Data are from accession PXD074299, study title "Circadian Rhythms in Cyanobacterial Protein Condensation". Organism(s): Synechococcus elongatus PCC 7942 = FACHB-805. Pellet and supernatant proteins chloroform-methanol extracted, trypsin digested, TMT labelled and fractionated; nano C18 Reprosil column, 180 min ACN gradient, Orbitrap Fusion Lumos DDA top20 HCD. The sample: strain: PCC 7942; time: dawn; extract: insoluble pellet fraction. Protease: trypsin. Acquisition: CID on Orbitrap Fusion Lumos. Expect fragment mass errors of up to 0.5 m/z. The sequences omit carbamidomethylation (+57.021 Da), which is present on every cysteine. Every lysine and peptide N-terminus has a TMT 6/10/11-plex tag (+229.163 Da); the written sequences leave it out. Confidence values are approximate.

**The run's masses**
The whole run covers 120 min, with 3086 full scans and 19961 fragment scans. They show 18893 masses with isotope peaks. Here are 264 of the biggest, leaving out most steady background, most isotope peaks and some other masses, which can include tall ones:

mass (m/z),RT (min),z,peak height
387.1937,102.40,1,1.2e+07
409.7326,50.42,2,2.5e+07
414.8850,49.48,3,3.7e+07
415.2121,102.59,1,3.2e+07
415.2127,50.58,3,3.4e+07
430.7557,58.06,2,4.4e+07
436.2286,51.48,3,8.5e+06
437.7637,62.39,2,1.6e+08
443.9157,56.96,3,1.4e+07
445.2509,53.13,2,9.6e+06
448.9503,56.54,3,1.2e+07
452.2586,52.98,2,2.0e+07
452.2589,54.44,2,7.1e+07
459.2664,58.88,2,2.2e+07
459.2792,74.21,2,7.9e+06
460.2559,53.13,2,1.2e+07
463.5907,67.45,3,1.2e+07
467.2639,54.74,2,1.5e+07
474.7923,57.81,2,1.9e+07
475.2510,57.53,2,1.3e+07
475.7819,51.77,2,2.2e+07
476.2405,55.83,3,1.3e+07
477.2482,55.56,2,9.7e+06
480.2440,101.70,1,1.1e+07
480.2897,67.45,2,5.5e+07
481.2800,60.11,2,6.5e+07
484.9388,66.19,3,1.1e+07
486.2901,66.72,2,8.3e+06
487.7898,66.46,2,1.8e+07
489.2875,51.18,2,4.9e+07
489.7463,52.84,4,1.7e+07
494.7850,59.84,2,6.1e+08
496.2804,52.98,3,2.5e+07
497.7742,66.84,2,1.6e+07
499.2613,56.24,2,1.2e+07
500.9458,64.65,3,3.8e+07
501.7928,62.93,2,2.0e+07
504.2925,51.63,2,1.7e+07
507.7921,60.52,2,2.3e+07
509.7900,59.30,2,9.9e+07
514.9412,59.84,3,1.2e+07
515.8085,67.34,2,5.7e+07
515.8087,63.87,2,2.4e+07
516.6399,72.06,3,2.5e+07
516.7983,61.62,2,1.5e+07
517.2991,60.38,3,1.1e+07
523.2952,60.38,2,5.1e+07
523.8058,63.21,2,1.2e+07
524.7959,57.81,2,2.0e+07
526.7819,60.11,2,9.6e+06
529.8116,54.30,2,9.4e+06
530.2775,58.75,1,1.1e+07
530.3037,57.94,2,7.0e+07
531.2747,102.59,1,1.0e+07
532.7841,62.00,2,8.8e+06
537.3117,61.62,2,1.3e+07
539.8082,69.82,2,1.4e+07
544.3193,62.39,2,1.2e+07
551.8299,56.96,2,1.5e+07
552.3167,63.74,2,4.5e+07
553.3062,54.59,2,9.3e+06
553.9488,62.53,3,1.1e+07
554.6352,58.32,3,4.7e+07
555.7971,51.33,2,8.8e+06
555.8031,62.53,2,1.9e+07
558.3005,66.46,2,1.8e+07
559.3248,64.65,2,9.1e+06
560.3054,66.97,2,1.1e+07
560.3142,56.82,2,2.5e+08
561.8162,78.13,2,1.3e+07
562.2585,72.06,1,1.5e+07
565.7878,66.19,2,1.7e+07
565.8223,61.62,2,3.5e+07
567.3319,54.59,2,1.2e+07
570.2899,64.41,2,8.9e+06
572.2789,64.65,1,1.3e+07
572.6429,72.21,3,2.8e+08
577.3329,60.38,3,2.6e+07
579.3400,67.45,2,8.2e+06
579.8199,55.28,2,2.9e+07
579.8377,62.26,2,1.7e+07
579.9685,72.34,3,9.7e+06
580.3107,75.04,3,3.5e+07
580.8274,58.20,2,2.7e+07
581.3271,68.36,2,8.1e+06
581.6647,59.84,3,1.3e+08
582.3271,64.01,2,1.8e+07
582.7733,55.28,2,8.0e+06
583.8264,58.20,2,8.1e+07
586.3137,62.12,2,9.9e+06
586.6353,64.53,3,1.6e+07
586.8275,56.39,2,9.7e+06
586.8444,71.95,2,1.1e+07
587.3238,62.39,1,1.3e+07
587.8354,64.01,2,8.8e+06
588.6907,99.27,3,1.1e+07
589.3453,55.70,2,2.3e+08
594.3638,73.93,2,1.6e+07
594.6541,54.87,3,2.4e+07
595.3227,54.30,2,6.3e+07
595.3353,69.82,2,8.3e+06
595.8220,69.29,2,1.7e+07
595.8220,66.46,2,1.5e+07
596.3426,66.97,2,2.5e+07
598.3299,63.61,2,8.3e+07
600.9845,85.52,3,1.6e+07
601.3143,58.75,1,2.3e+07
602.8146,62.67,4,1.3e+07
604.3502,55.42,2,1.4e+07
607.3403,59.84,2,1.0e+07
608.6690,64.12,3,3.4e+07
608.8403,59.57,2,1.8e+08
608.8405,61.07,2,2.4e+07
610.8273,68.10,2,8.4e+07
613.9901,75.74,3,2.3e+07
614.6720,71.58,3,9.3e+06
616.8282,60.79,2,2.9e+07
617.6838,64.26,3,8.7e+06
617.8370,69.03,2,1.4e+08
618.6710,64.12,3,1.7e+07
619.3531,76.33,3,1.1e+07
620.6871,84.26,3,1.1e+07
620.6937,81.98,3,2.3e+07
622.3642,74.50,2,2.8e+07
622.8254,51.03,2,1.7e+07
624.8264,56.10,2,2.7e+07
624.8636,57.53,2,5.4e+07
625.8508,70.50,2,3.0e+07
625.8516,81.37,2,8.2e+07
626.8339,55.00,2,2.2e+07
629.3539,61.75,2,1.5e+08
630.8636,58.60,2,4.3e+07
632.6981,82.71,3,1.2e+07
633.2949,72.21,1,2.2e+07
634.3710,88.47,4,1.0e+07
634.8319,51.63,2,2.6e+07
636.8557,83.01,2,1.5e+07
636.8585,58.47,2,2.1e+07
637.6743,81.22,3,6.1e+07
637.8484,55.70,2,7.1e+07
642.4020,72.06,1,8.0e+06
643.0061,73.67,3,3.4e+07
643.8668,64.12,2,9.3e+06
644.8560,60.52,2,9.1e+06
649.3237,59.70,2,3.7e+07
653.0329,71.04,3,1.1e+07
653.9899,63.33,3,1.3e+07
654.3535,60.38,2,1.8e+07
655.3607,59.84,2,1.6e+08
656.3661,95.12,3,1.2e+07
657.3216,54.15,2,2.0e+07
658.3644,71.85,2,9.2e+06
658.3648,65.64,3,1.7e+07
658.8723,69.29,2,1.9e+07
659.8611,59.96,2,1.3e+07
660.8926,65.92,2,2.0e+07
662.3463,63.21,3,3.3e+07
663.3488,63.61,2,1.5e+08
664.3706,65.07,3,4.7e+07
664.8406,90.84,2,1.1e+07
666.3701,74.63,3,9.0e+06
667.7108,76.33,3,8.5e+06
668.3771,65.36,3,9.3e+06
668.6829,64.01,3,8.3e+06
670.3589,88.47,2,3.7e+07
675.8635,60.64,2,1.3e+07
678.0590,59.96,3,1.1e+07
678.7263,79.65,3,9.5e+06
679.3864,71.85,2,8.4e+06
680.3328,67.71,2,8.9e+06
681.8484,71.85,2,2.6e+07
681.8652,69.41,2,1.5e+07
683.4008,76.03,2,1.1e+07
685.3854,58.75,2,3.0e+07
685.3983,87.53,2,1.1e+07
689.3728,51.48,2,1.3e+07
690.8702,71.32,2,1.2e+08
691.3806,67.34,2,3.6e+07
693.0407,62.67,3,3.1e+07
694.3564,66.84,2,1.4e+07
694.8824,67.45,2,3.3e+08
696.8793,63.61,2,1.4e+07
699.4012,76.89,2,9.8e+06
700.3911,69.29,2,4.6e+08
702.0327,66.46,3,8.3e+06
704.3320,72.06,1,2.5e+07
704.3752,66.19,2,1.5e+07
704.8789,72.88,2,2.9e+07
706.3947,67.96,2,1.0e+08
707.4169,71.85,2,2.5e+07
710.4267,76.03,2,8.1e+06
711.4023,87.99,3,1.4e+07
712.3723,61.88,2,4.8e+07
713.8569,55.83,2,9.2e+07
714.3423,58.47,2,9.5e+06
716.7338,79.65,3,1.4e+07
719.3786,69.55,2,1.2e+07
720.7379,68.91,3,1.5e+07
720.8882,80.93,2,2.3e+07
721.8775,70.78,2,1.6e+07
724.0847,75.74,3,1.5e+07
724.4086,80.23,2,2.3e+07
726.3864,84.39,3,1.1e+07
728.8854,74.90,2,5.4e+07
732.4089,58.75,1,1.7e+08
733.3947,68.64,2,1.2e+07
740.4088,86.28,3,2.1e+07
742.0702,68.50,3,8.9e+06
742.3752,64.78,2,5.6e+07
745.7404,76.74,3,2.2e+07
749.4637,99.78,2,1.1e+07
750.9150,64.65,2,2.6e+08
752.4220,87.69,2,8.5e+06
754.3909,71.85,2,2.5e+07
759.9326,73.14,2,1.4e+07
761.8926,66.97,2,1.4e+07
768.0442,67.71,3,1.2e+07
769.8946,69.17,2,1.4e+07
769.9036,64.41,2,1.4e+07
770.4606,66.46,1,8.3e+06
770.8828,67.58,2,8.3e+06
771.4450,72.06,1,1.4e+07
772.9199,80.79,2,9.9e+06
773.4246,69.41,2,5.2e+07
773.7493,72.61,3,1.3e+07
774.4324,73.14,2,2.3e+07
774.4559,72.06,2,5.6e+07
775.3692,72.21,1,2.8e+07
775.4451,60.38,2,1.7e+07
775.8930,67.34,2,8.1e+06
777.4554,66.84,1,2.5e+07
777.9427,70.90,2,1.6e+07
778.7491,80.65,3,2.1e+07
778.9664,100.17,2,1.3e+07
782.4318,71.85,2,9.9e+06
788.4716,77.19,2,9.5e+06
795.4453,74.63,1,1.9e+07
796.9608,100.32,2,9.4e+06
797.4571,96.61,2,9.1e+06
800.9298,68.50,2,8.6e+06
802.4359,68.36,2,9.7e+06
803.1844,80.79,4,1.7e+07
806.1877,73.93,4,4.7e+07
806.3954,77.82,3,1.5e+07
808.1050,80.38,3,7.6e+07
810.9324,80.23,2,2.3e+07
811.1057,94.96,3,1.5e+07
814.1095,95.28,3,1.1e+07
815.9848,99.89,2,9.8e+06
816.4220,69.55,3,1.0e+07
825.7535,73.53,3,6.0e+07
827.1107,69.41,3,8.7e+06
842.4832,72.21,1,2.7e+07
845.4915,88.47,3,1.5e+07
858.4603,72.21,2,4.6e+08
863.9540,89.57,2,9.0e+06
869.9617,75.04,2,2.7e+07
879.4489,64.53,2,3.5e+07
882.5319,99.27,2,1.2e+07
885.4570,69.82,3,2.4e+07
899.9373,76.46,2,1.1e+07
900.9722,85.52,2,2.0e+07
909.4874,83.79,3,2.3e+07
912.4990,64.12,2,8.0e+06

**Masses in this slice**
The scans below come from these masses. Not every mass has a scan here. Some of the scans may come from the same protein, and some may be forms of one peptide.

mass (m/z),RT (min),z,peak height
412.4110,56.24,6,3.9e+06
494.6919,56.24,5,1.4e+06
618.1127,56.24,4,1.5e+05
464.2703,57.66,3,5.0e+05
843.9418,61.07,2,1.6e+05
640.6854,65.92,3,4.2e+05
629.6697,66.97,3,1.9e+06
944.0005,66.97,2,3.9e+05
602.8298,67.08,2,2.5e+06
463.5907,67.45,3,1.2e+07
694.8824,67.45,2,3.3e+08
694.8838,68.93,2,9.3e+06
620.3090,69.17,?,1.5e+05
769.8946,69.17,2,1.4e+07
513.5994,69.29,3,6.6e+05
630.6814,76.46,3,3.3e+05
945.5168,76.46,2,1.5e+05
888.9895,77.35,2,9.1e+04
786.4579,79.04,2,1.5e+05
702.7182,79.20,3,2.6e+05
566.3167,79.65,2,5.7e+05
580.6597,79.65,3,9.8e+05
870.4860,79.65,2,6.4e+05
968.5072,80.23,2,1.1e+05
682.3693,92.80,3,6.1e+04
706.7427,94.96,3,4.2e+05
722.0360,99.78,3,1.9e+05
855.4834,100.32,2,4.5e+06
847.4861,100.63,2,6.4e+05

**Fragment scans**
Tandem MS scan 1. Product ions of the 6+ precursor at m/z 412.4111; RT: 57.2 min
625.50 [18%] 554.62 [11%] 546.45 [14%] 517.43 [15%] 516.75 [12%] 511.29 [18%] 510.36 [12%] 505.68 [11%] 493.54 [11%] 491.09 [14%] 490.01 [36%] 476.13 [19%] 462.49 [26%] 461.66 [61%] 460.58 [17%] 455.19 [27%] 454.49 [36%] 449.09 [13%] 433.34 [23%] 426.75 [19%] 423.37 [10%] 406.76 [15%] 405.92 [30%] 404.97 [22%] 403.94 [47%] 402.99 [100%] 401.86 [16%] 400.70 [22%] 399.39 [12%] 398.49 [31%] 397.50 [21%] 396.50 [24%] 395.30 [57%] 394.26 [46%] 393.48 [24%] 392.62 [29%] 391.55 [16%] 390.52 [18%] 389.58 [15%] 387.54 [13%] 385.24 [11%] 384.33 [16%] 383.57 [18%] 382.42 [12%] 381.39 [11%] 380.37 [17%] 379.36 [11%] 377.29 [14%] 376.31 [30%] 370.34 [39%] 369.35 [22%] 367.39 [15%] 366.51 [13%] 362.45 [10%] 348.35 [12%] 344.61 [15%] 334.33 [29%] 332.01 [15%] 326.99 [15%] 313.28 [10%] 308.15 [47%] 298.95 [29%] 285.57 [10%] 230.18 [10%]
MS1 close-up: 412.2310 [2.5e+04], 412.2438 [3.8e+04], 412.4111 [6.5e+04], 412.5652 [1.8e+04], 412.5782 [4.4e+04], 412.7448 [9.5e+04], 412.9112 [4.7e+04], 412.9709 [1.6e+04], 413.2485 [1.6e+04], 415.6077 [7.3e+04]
Matches:
1. TKPHANIGTIGHVDHGK (99%)
Protein: Elongation factor Tu (tuf, P33171)
Annotated peaks: y1 376.31, y9+++ 398.49, y2 433.34, b4++ or y6++ 461.66, y7++ 490.01, y8++ 546.45, y10++ 625.50

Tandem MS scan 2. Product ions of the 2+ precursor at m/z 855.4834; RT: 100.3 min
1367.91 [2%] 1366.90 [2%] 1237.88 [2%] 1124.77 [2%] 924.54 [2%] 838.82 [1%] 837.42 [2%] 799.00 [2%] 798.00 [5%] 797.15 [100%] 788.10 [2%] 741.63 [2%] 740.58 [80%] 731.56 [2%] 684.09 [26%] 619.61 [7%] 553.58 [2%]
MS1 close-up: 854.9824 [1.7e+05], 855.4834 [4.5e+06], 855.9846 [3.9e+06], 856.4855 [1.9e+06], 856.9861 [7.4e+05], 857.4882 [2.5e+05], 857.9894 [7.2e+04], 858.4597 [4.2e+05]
Matches:
1. LTGM[Oxidation]EFSLLELLV (90%)
Protein: Probable transcriptional regulator ycf27 (Synpcc7942_1453, Q31N86)
Annotated peaks: b10++ 684.09, b6 924.54, b8 1124.77, b9 1237.88, b10 1366.90

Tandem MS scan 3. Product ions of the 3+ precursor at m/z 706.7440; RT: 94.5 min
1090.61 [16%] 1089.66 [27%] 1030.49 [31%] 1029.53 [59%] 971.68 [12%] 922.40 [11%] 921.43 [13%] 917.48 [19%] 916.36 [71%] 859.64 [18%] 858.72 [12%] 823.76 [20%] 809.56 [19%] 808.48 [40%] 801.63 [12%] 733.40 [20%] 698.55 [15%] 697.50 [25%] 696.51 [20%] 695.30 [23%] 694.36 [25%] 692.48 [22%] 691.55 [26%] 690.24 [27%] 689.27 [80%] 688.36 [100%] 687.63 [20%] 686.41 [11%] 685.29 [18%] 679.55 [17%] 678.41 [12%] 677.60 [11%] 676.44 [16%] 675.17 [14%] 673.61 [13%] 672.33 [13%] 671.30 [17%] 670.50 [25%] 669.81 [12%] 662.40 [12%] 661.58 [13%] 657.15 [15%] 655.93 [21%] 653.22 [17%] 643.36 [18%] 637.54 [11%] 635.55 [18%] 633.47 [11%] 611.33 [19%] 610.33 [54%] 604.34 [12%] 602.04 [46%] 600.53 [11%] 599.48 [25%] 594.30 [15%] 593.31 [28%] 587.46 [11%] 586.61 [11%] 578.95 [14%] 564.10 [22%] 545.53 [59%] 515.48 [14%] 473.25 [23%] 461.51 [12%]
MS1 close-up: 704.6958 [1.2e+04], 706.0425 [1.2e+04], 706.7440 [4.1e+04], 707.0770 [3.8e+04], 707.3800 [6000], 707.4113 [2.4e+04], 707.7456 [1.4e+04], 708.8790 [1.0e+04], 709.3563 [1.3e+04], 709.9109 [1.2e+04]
Matches:
1. EEVTLDLPAIVVHALNR (99%)
Protein: Uncharacterized protein (Synpcc7942_1924, Q31LW5)
Annotated peaks: y8++ 461.51, y4 473.25, y10++ 545.53, b8++ 564.10, b9++ 599.48, y11++ 602.04, y5 610.33, y5 isotope 611.33, b10++ 655.93, b4 688.36, y7 808.48, y7 isotope 809.56, b6 916.36, b6 isotope 917.48, b7 1029.53, b7 isotope 1030.49, y10 1089.66, y10 isotope 1090.61

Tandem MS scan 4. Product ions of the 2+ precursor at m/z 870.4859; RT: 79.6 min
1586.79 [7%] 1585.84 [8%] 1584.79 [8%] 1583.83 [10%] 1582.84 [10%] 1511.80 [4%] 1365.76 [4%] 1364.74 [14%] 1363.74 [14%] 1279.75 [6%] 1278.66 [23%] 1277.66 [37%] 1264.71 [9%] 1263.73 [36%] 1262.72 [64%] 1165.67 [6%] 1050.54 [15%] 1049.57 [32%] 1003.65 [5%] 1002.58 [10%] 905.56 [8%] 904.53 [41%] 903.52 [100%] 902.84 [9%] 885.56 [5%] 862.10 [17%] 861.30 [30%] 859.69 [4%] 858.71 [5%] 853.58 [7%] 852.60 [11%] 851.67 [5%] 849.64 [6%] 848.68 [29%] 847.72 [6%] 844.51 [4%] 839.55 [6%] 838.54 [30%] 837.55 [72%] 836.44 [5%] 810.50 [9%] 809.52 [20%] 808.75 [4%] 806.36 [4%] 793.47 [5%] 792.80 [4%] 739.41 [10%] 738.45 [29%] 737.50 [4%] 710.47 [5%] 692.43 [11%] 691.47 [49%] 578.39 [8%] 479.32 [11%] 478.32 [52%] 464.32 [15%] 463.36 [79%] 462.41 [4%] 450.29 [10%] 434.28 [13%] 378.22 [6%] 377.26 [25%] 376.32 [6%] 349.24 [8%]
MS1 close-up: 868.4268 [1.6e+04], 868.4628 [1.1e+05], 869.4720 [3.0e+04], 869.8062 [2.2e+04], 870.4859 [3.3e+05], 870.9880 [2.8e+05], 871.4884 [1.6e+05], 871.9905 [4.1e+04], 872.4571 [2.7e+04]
Matches:
1. FTPYVPDLDSK (99%)
Protein: TPR repeat (Synpcc7942_0531, Q31QV6)
Annotated peaks: a1 349.24, y1 376.32, b1 377.26, b1 isotope 378.22, a2 450.29, y2 463.36, y2 isotope 464.32, b2 478.32, b2 isotope 479.32, y3 578.39, y4 691.47, y4 isotope 692.43, a4 710.47, b4 738.45, b4 isotope 739.41, y5 806.36, a5 809.52, b5 837.55, b5 isotope 838.54, parent-H2O++ 861.30, y6-H2O 885.56, y6 903.52, y6 isotope 904.53, y7 1002.58, y7 isotope 1003.65, b7 1049.57, b7 isotope 1050.54, y8 1165.67, y9 1262.72, y9 isotope 1263.73, b9 1277.66, b9 isotope 1278.66, y10 1363.74, b10 1364.74, b10 isotope 1365.76

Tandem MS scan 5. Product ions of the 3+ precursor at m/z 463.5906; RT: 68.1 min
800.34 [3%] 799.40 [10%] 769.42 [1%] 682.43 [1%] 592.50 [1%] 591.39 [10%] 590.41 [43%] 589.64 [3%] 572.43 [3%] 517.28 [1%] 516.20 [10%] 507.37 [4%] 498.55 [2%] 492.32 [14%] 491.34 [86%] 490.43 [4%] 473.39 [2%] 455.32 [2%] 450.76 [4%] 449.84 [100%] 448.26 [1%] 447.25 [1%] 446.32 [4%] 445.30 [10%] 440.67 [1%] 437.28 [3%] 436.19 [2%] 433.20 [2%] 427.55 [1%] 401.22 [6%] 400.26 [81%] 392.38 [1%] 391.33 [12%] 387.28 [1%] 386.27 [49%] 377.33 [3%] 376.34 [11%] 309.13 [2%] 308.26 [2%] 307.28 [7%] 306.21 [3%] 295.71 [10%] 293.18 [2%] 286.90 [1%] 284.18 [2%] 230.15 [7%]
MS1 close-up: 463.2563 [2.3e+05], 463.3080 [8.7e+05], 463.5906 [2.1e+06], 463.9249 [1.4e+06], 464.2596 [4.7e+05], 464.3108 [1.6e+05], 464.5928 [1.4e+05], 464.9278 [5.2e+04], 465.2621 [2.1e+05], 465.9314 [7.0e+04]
Matches:
1. GDNPWVDK (99%)
Protein: Elongation factor Tu (tuf, P33171)
Annotated peaks: y3++ 295.71, b4++ 307.28, y1 376.34, y1 isotope 377.33, b5-H2O++ 391.33, b5++ 400.26, y5++ 437.28, b6++ 449.84, y2 491.34, y2 isotope 492.32, b7++ 507.37, b3 516.20, b3 isotope 517.28, y3-H2O 572.43, y3 590.41, y3 isotope 591.39, b5 799.40, b5 isotope 800.34

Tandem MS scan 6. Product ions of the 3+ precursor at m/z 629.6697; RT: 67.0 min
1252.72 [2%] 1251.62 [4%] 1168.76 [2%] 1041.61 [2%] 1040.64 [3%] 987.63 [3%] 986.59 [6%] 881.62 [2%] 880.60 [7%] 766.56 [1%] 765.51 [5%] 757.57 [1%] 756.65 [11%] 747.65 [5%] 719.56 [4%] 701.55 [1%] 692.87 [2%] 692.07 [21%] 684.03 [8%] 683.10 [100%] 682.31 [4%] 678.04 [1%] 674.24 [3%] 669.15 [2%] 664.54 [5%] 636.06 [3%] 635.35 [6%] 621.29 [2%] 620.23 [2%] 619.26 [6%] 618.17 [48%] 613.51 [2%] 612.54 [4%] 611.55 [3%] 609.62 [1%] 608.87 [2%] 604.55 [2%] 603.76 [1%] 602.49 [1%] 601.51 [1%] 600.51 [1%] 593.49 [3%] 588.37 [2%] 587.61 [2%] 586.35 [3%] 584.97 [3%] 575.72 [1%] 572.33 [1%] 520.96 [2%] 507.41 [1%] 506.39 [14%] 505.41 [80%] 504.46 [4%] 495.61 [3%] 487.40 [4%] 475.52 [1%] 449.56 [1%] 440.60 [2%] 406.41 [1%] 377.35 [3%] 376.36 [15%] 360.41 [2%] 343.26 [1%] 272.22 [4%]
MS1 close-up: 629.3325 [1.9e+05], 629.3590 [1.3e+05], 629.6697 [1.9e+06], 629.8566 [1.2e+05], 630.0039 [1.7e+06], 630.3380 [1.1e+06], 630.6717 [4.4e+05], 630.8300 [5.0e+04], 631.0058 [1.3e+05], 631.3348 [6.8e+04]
Matches:
1. LSYATDCQTIEK (99%)
Protein: Aminotransferase (Synpcc7942_2545, Q31K44)
Annotated peaks: y1 376.36, y1 isotope 377.35, y2-H2O 487.40, y6++ 504.46, y2 505.41, y2 isotope 506.39, b7++ 520.96, b8++ 584.97, b3 593.49, y8++ 612.54, b9++ 635.35, b4 664.54, b10-H2O++ 683.10, b10++ 692.07, y4 719.56, b11++ 756.65, b5 765.51, b5 isotope 766.56, b6 880.60, b6 isotope 881.62, b7 1040.64, b7 isotope 1041.61, b8 1168.76

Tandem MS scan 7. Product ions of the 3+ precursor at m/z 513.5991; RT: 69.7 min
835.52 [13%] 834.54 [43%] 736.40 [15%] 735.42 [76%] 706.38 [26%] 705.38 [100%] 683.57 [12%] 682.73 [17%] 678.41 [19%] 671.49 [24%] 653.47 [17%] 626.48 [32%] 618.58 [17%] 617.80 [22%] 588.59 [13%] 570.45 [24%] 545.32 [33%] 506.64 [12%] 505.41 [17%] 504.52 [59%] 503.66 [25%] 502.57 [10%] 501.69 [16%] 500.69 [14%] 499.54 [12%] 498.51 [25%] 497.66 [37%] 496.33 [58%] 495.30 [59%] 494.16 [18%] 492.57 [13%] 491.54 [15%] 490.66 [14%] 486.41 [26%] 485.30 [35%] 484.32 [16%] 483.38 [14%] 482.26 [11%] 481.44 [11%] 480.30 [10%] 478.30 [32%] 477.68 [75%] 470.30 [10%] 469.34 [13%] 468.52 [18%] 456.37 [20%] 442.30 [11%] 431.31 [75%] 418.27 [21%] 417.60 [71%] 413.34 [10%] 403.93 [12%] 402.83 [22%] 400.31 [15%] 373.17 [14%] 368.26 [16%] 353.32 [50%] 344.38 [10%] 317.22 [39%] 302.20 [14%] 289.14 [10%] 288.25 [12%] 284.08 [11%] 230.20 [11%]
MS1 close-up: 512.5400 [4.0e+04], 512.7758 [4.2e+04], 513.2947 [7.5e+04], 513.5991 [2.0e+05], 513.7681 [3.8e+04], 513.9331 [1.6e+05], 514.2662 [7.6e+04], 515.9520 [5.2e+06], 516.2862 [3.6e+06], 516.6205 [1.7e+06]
Matches:
1. LDGYGVCQELR (99%)
Protein: Probable transcriptional regulator ycf27 (Synpcc7942_1453, Q31N86)
Annotated peaks: y2 288.25, y5++ 353.32, b5++ 368.26, y6++ 402.83, b6++ 417.60, y7++ 431.31, b7++ 497.66, y4 545.32, b9++ 626.48, b4 678.41, y5 705.38, y5 isotope 706.38, b5 735.42, b5 isotope 736.40, b6 834.54, b6 isotope 835.52

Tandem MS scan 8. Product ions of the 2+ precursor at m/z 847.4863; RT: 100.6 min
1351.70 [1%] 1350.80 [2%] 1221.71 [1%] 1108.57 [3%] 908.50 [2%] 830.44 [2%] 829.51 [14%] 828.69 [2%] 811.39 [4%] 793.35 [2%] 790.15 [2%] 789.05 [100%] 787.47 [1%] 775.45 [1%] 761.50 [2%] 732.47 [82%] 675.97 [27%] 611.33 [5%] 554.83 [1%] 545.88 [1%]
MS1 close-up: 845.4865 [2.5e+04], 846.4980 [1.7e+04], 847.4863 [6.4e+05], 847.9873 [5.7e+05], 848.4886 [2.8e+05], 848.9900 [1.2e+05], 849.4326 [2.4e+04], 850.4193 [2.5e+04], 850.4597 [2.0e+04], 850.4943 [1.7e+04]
Relative to scan 2, this peptide measures about 15.99 Da lighter. Moved by the same mass: that scan's b6 to 908.50, b8 to 1108.57, b9 to 1221.71, b10 to 1350.80.
Matches:
1. LTGMEFSLLELLV (90%)
Protein: Probable transcriptional regulator ycf27 (Synpcc7942_1453, Q31N86)
Annotated peaks: b6 908.50, b8 1108.57, b9 1221.71, b10 1350.80

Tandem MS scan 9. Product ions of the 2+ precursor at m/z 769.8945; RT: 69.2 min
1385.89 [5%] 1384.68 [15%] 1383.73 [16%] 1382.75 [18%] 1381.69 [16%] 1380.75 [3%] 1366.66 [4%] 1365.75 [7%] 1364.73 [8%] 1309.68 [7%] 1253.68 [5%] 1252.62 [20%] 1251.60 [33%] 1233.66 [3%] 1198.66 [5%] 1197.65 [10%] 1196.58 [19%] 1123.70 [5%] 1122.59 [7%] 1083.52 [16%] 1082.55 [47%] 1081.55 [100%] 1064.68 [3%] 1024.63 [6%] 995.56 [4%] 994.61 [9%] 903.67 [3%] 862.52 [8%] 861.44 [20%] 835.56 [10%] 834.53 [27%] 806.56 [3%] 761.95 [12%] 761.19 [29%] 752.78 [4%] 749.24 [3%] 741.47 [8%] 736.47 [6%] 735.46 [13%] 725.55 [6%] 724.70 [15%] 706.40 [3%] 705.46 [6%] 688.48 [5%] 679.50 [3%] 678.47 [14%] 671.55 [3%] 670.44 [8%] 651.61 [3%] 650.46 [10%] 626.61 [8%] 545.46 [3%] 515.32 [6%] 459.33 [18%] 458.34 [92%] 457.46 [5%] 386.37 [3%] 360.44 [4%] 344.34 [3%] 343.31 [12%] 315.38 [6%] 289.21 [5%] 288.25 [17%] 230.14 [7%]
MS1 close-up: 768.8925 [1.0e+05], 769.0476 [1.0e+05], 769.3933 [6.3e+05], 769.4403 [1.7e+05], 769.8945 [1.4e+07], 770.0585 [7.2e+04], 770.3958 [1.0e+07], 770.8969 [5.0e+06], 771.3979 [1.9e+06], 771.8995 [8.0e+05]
Same neutral mass as scan 7, at another charge and at about the same time. The peaks in common include that scan's b4, b5, b6, y2, y4 and y5.
Matches:
1. LDGYGVCQELR (99%)
Protein: Probable transcriptional regulator ycf27 (Synpcc7942_1453, Q31N86)
Annotated peaks: y2 288.25, a1 315.38, b1 343.31, b2 458.34, b2 isotope 459.33, b3 515.32, y4 545.46, a4 650.46, b4 678.47, b4 isotope 679.50, y5 705.46, y5 isotope 706.40, b5 735.46, b5 isotope 736.47, parent-H2O++ 761.19, a6 806.56, b6 834.53, b6 isotope 835.56, y7 861.44, y7 isotope 862.52, b7 994.61, b7 isotope 995.56, y8 1024.63, y9 1081.55, y9 isotope 1082.55, b8 1122.59, b8 isotope 1123.70, y10 1196.58, y10 isotope 1197.65, b9-H2O 1233.66, b9 1251.60, b9 isotope 1252.62, b10 1364.73, b10 isotope 1365.75

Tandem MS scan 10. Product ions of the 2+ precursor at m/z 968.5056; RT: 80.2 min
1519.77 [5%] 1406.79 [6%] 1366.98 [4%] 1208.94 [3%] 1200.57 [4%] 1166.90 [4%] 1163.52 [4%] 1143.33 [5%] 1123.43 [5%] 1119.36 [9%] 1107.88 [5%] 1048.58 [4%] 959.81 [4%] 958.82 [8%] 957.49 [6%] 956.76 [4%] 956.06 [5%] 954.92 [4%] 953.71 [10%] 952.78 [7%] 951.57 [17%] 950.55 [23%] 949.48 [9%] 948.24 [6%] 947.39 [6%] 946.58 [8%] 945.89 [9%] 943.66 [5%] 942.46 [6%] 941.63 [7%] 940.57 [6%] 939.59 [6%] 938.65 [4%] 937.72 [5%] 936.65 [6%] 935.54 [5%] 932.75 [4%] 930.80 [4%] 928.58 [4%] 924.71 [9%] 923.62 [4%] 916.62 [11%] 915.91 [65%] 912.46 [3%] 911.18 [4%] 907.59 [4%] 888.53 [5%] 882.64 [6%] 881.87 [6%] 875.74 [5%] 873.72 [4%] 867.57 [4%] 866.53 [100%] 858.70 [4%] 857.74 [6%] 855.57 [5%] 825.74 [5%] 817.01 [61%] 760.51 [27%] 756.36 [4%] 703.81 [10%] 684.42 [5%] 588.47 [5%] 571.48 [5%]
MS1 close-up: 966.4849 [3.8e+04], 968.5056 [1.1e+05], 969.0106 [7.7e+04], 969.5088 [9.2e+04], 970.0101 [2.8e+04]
Matches:
1. NMITGAAQM[Oxidation]DGAILVVS (80%)
Protein: Elongation factor Tu (tuf, P33171), if the peptide is right
Annotated peaks: b3 588.47, b7 888.53, y10 1048.58, y11 1119.36, b9 1163.52, b12 1406.79, b13 1519.77

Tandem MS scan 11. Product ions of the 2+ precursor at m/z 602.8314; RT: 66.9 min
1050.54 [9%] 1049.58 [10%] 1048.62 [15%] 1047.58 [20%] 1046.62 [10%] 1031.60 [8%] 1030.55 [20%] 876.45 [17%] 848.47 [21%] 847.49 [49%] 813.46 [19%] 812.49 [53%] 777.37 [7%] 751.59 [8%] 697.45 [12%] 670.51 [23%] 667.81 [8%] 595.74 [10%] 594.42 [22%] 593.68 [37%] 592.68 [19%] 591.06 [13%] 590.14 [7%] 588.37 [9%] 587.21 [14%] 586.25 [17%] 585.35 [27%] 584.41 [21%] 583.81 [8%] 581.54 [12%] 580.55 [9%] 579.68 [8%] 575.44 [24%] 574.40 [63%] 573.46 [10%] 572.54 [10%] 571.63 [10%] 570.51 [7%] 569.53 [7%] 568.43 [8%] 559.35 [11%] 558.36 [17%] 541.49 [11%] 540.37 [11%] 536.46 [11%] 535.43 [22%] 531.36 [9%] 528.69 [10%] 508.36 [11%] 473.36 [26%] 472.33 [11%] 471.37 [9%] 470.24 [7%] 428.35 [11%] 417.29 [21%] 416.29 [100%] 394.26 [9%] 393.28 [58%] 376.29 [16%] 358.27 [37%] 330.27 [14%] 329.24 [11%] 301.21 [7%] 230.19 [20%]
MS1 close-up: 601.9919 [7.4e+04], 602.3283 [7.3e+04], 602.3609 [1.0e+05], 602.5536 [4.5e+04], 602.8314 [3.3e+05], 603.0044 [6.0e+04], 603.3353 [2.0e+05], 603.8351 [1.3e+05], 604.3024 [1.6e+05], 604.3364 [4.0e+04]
Matches:
1. VVIEMGGDR (80%)
2. QPLEDFAR (10%)
Protein: NAD(P)H-quinone oxidoreductase subunit N (ndhN, Q31L05), if the peptide is right
Annotated peaks (best match): a1 301.21, b1 329.24, y3-NH3 330.27, b2 428.35, y5 535.43, b3 541.49, parent-H2O++ 593.68, b4 670.51, y7 777.37, y8 876.45, b8 1030.55, b8 isotope 1031.60

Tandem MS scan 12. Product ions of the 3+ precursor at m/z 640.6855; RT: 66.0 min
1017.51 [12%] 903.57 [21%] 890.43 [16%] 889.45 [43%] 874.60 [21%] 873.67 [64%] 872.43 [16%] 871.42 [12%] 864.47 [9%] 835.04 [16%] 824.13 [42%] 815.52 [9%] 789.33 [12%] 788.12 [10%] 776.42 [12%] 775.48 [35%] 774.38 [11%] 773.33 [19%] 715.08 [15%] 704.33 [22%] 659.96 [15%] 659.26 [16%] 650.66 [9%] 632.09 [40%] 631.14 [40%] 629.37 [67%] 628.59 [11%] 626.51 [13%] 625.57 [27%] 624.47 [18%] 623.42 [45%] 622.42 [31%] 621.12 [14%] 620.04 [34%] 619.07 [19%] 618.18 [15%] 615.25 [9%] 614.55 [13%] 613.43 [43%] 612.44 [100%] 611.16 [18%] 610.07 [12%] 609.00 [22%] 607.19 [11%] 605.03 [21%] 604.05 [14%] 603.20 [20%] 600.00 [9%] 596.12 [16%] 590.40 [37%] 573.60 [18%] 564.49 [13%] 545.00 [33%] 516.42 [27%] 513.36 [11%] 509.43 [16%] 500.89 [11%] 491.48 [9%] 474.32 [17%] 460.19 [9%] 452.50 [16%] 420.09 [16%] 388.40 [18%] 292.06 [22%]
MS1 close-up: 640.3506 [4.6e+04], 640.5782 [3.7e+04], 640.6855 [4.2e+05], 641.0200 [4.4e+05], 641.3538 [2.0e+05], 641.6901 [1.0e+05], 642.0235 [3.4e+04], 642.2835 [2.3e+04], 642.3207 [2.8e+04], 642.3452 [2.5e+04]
Matches:
1. AVLVYQQGQTEEAVR (99%)
Protein: TPR repeat (Synpcc7942_0531, Q31QV6)
Annotated peaks: y4 474.32, y9++ 509.43, b3 513.36, b7++ 516.42, b8++ 545.00, b9-H2O++ 600.00, y5 603.20, b9++ 609.00, b4 612.44, b4 isotope 613.43, y6 704.33, b11-H2O++ 715.08, b5 775.48, b5 isotope 776.42, b13++ 824.13, y8-NH3 872.43, b14++ 873.67, y8 889.45, y8 isotope 890.43, b6 903.57, y9 1017.51

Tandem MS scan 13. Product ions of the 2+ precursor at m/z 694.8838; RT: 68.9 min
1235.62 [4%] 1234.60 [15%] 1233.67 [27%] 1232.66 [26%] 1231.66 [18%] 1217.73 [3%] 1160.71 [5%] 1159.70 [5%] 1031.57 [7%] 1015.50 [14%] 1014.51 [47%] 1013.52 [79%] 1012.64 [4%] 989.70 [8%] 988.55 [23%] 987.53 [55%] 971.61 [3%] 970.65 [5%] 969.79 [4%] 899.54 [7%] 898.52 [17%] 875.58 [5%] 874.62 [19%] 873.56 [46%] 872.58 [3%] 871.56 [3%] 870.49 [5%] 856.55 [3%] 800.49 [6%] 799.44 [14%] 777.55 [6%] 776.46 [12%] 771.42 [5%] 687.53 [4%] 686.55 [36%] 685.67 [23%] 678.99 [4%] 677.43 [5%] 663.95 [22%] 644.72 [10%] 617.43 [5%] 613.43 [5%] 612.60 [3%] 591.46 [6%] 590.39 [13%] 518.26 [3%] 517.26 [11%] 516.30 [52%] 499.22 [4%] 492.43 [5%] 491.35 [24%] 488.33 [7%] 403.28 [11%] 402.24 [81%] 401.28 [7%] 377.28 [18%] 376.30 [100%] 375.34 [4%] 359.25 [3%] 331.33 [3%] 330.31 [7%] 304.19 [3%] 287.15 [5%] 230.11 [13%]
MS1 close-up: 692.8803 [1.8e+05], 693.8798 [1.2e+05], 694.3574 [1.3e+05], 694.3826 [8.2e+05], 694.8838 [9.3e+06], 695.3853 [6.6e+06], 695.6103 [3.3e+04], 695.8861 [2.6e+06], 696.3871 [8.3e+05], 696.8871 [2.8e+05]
The same neutral mass as scan 5, at another charge. Recurring here: scan 5's b3, b5, y1, y2 and y3.
Matches:
1. GDNPWVDK (99%)
Protein: Elongation factor Tu (tuf, P33171)
Annotated peaks: b1 287.15, y1-NH3 359.25, y1 376.30, y1 isotope 377.28, b2 402.24, b2 isotope 403.28, a3 488.33, y2 491.35, y2 isotope 492.43, b3-NH3 499.22, b3 516.30, b3 isotope 517.26, y3 590.39, y3 isotope 591.46, b4 613.43, parent-H2O++ 685.67, a5 771.42, y4 776.46, y4 isotope 777.55, b5 799.44, b5 isotope 800.49, y5-NH3 856.55, a6 870.49, y5 873.56, y5 isotope 874.62, b6 898.52, b6 isotope 899.54, y6-NH3 970.65, y6-NH3 isotope 971.61, y6 987.53, y6 isotope 988.55, b7 1013.52, b7 isotope 1014.51

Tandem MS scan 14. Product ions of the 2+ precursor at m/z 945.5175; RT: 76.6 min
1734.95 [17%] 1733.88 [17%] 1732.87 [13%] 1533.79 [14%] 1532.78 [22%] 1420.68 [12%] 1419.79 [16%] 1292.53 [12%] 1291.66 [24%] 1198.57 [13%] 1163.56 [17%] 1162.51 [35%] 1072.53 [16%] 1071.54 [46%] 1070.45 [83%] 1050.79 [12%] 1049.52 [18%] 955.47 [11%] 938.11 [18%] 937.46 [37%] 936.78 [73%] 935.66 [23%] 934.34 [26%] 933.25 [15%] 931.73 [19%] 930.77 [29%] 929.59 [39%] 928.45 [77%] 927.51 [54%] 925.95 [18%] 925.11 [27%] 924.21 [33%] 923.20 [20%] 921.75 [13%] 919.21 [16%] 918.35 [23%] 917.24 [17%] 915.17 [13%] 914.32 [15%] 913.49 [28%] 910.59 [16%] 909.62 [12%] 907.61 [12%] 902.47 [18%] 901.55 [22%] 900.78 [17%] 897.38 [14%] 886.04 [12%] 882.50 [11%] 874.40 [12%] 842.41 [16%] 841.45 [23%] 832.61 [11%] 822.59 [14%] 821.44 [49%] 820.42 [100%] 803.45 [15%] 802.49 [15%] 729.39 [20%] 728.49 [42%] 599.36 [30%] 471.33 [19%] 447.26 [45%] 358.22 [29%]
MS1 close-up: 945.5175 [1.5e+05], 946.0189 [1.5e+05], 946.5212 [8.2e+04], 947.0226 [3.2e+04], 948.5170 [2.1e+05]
Matches:
1. QLQEINDQLFVASR (99%)
Protein: Chromosomal replication initiator protein DnaA (dnaA, Q31P89)
Annotated peaks: b1 358.22, b2 471.33, b3 599.36, b4 728.49, b4 isotope 729.39, y7-NH3 803.45, y7 820.42, y7 isotope 821.44, b5 841.45, b5 isotope 842.41, a6 927.51, parent-H2O++ 936.78, b6 955.47, y9 1049.52, b7 1070.45, b7 isotope 1071.54, y10 1162.51, y10 isotope 1163.56, b8 1198.57, y11 1291.66, y11 isotope 1292.53, y12 1419.79, y12 isotope 1420.68, y13 1532.78, y13 isotope 1533.79

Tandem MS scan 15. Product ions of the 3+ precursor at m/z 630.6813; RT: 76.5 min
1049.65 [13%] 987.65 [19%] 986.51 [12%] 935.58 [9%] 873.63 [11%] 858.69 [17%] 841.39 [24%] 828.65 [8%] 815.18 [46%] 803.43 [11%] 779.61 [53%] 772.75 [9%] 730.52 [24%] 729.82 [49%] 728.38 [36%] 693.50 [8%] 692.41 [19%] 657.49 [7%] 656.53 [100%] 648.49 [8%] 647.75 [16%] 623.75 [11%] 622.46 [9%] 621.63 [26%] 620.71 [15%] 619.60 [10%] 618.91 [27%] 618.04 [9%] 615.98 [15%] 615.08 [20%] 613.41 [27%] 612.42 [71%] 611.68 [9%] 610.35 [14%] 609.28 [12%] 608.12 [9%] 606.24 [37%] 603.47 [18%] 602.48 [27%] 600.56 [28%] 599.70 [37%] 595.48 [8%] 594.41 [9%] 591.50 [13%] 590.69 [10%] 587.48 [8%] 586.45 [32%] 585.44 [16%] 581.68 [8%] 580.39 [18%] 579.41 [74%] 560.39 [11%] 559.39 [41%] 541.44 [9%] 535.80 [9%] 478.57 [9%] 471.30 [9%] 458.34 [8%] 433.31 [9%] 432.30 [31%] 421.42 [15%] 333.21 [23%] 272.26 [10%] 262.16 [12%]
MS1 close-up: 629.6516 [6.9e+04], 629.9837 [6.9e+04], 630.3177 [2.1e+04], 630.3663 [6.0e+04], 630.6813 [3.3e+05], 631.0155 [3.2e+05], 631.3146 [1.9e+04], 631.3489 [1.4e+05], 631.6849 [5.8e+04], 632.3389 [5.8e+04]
The same neutral mass as scan 14, at another charge and at about the same time. Recurring here: scan 14's b2, b4, b5 and y9.
Matches:
1. QLQEINDQLFVASR (99%)
Protein: Chromosomal replication initiator protein DnaA (dnaA, Q31P89)
Annotated peaks: y2 262.16, y3 333.21, y4 432.30, y4 isotope 433.31, b2 471.30, b7++ 535.80, y5 579.41, y5 isotope 580.39, b8++ 599.70, b9++ 656.53, y6 692.41, y6 isotope 693.50, b4 728.38, b10++ 729.82, b11++ 779.61, b12++ 815.18, b5 841.39, b13++ 858.69, y8 935.58, y9 1049.65

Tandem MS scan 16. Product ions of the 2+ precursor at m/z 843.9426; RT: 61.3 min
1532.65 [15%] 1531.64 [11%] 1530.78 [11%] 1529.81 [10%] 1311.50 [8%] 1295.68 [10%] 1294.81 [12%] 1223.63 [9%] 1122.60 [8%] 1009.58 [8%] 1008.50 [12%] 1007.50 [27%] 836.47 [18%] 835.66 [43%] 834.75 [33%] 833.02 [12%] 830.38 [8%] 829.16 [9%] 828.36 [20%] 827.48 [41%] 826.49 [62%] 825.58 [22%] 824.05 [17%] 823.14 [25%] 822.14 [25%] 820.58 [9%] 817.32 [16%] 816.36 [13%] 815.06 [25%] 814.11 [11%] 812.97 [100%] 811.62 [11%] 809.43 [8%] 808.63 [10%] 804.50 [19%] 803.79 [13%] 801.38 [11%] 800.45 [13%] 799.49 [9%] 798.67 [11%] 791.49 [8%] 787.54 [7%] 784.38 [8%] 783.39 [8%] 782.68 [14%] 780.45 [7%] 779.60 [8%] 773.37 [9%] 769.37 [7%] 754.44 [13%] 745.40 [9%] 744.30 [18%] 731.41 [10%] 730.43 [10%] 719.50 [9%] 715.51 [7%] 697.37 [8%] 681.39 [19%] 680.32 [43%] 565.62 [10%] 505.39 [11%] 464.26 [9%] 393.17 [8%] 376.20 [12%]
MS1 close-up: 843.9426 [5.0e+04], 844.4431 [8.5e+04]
Against scan 6, this peptide measures about 200.12 Da lighter. Recurring here: scan 6's y1, y2 and y4. Moved by the same mass: scan 6's b3 to 393.17 (b1 here), b4 to 464.26 (b2 here), b6 to 680.32 (b4 here).
Matches:
1. YATDCQTIEK (99%)
Protein: Aminotransferase (Synpcc7942_2545, Q31K44)
Annotated peaks: y1 376.20, b1 393.17, b2 464.26, y2 505.39, b4 680.32, b4 isotope 681.39, y4 719.50, parent-H2O++ 834.75, y6 1007.50, y6 isotope 1008.50, y7 1122.60, y8 1223.63, y9 1294.81, y9 isotope 1295.68, b9 1311.50

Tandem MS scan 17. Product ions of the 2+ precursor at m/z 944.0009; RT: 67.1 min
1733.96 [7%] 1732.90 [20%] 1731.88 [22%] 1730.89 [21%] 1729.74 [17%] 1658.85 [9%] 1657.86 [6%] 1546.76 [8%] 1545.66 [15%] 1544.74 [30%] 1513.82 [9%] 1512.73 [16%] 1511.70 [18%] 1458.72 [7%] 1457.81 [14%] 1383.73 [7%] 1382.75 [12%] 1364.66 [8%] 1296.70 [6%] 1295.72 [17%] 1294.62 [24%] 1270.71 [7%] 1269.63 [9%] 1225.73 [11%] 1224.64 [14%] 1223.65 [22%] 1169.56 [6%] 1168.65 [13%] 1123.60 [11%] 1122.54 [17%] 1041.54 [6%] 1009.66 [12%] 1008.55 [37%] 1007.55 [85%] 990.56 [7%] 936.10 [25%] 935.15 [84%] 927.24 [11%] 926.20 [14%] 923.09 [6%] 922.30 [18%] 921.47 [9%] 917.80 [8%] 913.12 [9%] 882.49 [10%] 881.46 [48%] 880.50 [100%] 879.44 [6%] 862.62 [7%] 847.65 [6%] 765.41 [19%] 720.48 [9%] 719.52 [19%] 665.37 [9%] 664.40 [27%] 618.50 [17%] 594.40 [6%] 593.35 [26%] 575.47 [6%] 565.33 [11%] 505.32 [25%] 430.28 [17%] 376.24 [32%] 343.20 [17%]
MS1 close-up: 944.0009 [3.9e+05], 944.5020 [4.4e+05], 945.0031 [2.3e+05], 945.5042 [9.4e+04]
The same neutral mass as scan 6, in a different charge state and at about the same time. The peaks in common include scan 6's b3, b4, b5, b6, b8, y1, y2 and y4.
Matches:
1. LSYATDCQTIEK (99%)
Protein: Aminotransferase (Synpcc7942_2545, Q31K44)
Annotated peaks: b1 343.20, y1 376.24, b2 430.28, y2 505.32, a3 565.33, b3-H2O 575.47, b3 593.35, b3 isotope 594.40, y3 618.50, b4 664.40, b4 isotope 665.37, y4 719.52, y4 isotope 720.48, b5 765.41, y5 847.65, b6-H2O 862.62, b6 880.50, b6 isotope 881.46, parent-H2O++ 935.15, y6-NH3 990.56, y6 1007.55, y6 isotope 1008.55, y7 1122.54, y7 isotope 1123.60, b8 1168.65, b8 isotope 1169.56, y8 1223.65, y8 isotope 1224.64, b9 1269.63, b9 isotope 1270.71, y9 1294.62, y9 isotope 1295.72, b10-H2O 1364.66, b10 1382.75, b10 isotope 1383.73, y10 1457.81, y10 isotope 1458.72, b11 1511.70, b11 isotope 1512.73, y11 1544.74, y11 isotope 1545.66

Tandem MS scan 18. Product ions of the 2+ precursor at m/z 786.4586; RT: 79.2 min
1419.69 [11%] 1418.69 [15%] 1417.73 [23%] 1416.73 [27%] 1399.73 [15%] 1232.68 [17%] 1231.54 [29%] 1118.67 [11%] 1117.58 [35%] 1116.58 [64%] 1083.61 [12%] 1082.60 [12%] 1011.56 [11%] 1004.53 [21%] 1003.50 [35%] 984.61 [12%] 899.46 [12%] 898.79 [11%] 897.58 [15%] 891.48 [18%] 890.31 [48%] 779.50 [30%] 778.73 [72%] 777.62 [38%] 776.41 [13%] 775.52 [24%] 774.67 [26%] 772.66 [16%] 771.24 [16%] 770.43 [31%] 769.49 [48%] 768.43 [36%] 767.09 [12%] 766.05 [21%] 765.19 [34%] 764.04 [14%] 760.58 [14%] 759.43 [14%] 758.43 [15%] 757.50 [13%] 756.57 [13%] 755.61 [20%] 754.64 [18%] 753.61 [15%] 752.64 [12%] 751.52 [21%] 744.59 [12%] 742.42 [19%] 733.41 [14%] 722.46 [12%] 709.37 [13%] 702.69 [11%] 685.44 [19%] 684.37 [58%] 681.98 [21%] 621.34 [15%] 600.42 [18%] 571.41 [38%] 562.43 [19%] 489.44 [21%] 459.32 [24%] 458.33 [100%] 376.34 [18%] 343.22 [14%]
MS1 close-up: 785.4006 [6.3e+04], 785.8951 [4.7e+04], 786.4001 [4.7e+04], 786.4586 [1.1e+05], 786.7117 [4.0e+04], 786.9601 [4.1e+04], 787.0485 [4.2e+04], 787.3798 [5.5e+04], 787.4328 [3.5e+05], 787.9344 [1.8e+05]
Matches:
1. FESEVYVLK (90%)
Protein: Elongation factor Tu (tuf, P33171)
Annotated peaks: y1 376.34, y2 489.44, y3-NH3 571.41, b4 722.46, y4 751.52, y4 isotope 752.64, parent-H2O++ 777.62, b6 984.61

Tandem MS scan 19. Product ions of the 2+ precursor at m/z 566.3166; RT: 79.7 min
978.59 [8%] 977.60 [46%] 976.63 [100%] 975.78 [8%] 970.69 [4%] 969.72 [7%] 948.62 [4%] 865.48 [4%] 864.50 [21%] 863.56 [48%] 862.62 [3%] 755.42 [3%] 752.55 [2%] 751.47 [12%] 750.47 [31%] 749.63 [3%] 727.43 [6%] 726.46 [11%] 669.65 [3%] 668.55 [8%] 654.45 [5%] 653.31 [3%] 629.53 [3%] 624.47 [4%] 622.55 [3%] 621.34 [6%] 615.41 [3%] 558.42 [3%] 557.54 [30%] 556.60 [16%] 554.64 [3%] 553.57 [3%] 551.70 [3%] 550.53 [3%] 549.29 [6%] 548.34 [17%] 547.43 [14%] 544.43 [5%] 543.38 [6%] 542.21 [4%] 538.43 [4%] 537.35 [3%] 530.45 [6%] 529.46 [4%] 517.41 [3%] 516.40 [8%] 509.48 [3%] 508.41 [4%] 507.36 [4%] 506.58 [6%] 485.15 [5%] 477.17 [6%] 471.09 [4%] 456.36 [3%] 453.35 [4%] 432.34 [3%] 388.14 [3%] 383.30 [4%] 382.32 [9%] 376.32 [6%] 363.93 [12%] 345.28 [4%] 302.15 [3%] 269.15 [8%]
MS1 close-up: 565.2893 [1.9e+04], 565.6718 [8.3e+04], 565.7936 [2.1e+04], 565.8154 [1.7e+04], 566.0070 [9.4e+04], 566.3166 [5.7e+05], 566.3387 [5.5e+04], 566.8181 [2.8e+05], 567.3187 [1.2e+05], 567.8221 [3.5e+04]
Matches:
1. DYLELLH (99%)
Protein: RNA polymerase sigma factor (Synpcc7942_1849, Q31M40)
Annotated peaks: y2 269.15, b1 345.28, y3 382.32, b2 508.41, parent-H2O++ 557.54, b3 621.34, y5 624.47, b4 750.47, b4 isotope 751.47, b5 863.56, b5 isotope 864.50, a6 948.62, b6 976.63, b6 isotope 977.60

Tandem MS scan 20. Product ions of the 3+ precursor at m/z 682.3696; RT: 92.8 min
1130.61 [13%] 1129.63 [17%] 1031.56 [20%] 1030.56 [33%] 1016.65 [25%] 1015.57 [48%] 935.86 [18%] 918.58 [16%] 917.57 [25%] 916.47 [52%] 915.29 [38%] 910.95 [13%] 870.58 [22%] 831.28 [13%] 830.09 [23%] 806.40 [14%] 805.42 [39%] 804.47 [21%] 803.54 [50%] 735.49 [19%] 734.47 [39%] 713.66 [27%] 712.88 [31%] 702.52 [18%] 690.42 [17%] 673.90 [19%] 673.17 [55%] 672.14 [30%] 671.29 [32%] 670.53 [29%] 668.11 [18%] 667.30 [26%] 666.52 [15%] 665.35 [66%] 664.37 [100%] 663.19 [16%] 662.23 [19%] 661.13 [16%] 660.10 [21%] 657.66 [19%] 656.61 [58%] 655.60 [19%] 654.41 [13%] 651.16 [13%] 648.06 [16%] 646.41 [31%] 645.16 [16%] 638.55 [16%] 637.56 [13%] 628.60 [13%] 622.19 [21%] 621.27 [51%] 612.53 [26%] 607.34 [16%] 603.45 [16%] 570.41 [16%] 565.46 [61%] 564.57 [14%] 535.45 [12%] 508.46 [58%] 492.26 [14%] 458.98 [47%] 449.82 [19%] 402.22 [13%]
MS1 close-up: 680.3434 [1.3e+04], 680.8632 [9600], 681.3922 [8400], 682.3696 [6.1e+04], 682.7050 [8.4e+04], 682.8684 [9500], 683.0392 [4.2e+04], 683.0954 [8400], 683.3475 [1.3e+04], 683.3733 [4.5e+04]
Matches:
1. MTVELINPIAIEQ[Deamidated]GMR (95%)
Protein: Elongation factor Tu (tuf, P33171)
Annotated peaks: y4 492.26, y9++ 508.46, b8++ 564.57, y10++ 565.46, y5 621.27, y5 isotope 622.19, b10++ 656.61, b4 690.42, b11++ 712.88, y6 734.47, y6 isotope 735.49, b5 803.54, b5 isotope 804.47, y7 805.42, y7 isotope 806.40, b14++ 870.58, b6 916.47, b6 isotope 917.57, y9 1015.57, y9 isotope 1016.65, b7 1030.56, b7 isotope 1031.56, y10 1129.63, y10 isotope 1130.61

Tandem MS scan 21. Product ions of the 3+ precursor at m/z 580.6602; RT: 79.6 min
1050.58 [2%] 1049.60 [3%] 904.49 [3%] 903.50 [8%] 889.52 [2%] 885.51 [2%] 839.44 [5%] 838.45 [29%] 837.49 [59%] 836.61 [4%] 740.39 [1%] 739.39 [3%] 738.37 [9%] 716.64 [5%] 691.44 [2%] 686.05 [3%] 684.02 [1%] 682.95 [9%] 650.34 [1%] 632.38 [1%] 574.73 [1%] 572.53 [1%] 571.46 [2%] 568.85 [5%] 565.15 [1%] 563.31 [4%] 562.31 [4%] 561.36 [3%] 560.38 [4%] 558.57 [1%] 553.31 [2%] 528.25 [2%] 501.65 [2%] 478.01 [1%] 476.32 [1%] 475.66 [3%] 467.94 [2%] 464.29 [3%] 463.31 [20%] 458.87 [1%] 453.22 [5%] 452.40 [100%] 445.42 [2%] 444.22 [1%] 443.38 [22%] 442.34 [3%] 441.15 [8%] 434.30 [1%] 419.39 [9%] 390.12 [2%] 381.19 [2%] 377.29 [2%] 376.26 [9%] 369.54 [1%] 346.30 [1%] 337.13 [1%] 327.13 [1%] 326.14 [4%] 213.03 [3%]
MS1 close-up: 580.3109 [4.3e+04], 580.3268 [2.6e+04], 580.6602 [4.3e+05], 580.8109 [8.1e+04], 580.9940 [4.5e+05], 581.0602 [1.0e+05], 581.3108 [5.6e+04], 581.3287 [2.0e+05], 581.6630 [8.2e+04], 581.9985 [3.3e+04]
Same neutral mass as scan 4, in a different charge state and at about the same time. Shared peaks include that scan's b4, b5, b7, y1, y2 and y6.
Matches:
1. FTPYVPDLDSK (99%)
Protein: TPR repeat (Synpcc7942_0531, Q31QV6)
Annotated peaks: y1 376.26, b5++ 419.39, y6-H2O++ 443.38, y6++ 452.40, y2 463.31, y2 isotope 464.29, b6++ 467.94, y3-H2O 560.38, b4 738.37, b4 isotope 739.39, b5 837.49, b5 isotope 838.45, y6 903.50, y6 isotope 904.49, b7 1049.60, b7 isotope 1050.58

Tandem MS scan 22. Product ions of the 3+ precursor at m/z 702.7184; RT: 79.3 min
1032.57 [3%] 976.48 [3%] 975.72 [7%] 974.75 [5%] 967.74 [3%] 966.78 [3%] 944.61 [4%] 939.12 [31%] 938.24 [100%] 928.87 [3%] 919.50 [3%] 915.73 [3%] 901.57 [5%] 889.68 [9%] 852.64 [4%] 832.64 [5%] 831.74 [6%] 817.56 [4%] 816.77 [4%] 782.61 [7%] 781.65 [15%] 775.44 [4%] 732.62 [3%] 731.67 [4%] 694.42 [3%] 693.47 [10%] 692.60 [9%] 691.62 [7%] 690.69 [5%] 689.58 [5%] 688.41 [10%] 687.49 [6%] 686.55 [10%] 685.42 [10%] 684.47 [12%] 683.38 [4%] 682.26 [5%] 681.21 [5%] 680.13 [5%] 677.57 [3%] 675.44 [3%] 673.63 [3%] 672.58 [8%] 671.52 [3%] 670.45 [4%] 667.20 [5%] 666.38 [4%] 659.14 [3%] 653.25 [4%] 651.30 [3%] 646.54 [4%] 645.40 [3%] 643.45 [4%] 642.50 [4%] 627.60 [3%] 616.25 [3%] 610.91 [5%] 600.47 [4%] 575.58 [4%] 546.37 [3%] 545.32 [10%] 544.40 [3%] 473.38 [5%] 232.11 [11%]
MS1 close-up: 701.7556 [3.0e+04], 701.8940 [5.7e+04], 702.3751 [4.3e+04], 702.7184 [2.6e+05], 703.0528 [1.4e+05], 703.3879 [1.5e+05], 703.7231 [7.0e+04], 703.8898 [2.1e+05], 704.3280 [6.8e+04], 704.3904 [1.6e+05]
Matches:
1. VTDTEGSLLLTFRPDGR (99%)
Protein: Serine phosphatase (SEB0053, Q8GIR9)
Annotated peaks: y2 232.11, b3 545.32, b3 isotope 546.37, y5 600.47, y12++ 666.38, b5 775.44, y14++ 781.65, y16++ 889.68, b7 919.50, b15++ 938.24, b8 1032.57

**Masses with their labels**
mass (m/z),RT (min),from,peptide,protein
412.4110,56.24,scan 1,TKPHANIGTIGHVDHGK,tuf
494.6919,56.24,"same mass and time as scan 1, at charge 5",TKPHANIGTIGHVDHGK,tuf
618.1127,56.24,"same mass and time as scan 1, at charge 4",TKPHANIGTIGHVDHGK,tuf
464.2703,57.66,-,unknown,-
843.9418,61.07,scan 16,YATDCQTIEK,Aminotransferase (Q31K44)
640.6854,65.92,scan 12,AVLVYQQGQTEEAVR,TPR repeat (Q31QV6)
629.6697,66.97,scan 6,LSYATDCQTIEK,Aminotransferase (Q31K44)
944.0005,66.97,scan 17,LSYATDCQTIEK,Aminotransferase (Q31K44)
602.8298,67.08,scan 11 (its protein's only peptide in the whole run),VVIEMGGDR (uncertain),"ndhN, if the peptide is right (rests on one peptide)"
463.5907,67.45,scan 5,GDNPWVDK,tuf
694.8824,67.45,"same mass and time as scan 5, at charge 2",GDNPWVDK,tuf
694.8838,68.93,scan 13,GDNPWVDK,tuf
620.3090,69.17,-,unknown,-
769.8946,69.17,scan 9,LDGYGVCQELR,Probable transcriptional regulator ycf27 (Q31N86)
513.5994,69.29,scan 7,LDGYGVCQELR,Probable transcriptional regulator ycf27 (Q31N86)
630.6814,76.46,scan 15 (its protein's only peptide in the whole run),QLQEINDQLFVASR,dnaA (rests on one peptide)
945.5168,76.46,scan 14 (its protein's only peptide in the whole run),QLQEINDQLFVASR,dnaA (rests on one peptide)
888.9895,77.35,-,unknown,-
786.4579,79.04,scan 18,FESEVYVLK,tuf
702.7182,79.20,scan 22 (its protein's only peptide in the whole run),VTDTEGSLLLTFRPDGR,Serine phosphatase (Q8GIR9) (rests on one peptide)
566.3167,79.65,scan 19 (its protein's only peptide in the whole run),DYLELLH,RNA polymerase sigma factor (Q31M40) (rests on one peptide)
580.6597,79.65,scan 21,FTPYVPDLDSK,TPR repeat (Q31QV6)
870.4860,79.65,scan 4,FTPYVPDLDSK,TPR repeat (Q31QV6)
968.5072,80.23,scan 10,NMITGAAQM[Oxidation]DGAILVVS (uncertain),"tuf, if the peptide is right"
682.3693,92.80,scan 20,MTVELINPIAIEQ[Deamidated]GMR,tuf
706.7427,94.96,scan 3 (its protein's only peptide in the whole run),EEVTLDLPAIVVHALNR,Uncharacterized protein (Q31LW5) (rests on one peptide)
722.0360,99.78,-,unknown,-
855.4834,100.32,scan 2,LTGM[Oxidation]EFSLLELLV,Probable transcriptional regulator ycf27 (Q31N86)
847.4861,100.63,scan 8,LTGMEFSLLELLV,Probable transcriptional regulator ycf27 (Q31N86)

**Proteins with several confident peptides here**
- Scans 1, 5, 13, 18 and 20: 4 peptides of Elongation factor Tu (tuf, P33171). These scans cover residues 9-25, 191-198, 315-323 and 374-389 of its 409 residues. Scan 10 may belong here too.
- Scans 2, 7, 8 and 9: 2 peptides of Probable transcriptional regulator ycf27 (Synpcc7942_1453, Q31N86). These scans cover residues 62-72 and 160-172 of its 244 residues.
- Scans 4, 12 and 21: 2 peptides of TPR repeat (Synpcc7942_0531, Q31QV6). These scans cover residues 26-36 and 219-233 of its 287 residues.
- Scans 6, 16 and 17: 2 peptides of Aminotransferase (Synpcc7942_2545, Q31K44). These scans cover residues 364-375 of its 392 residues.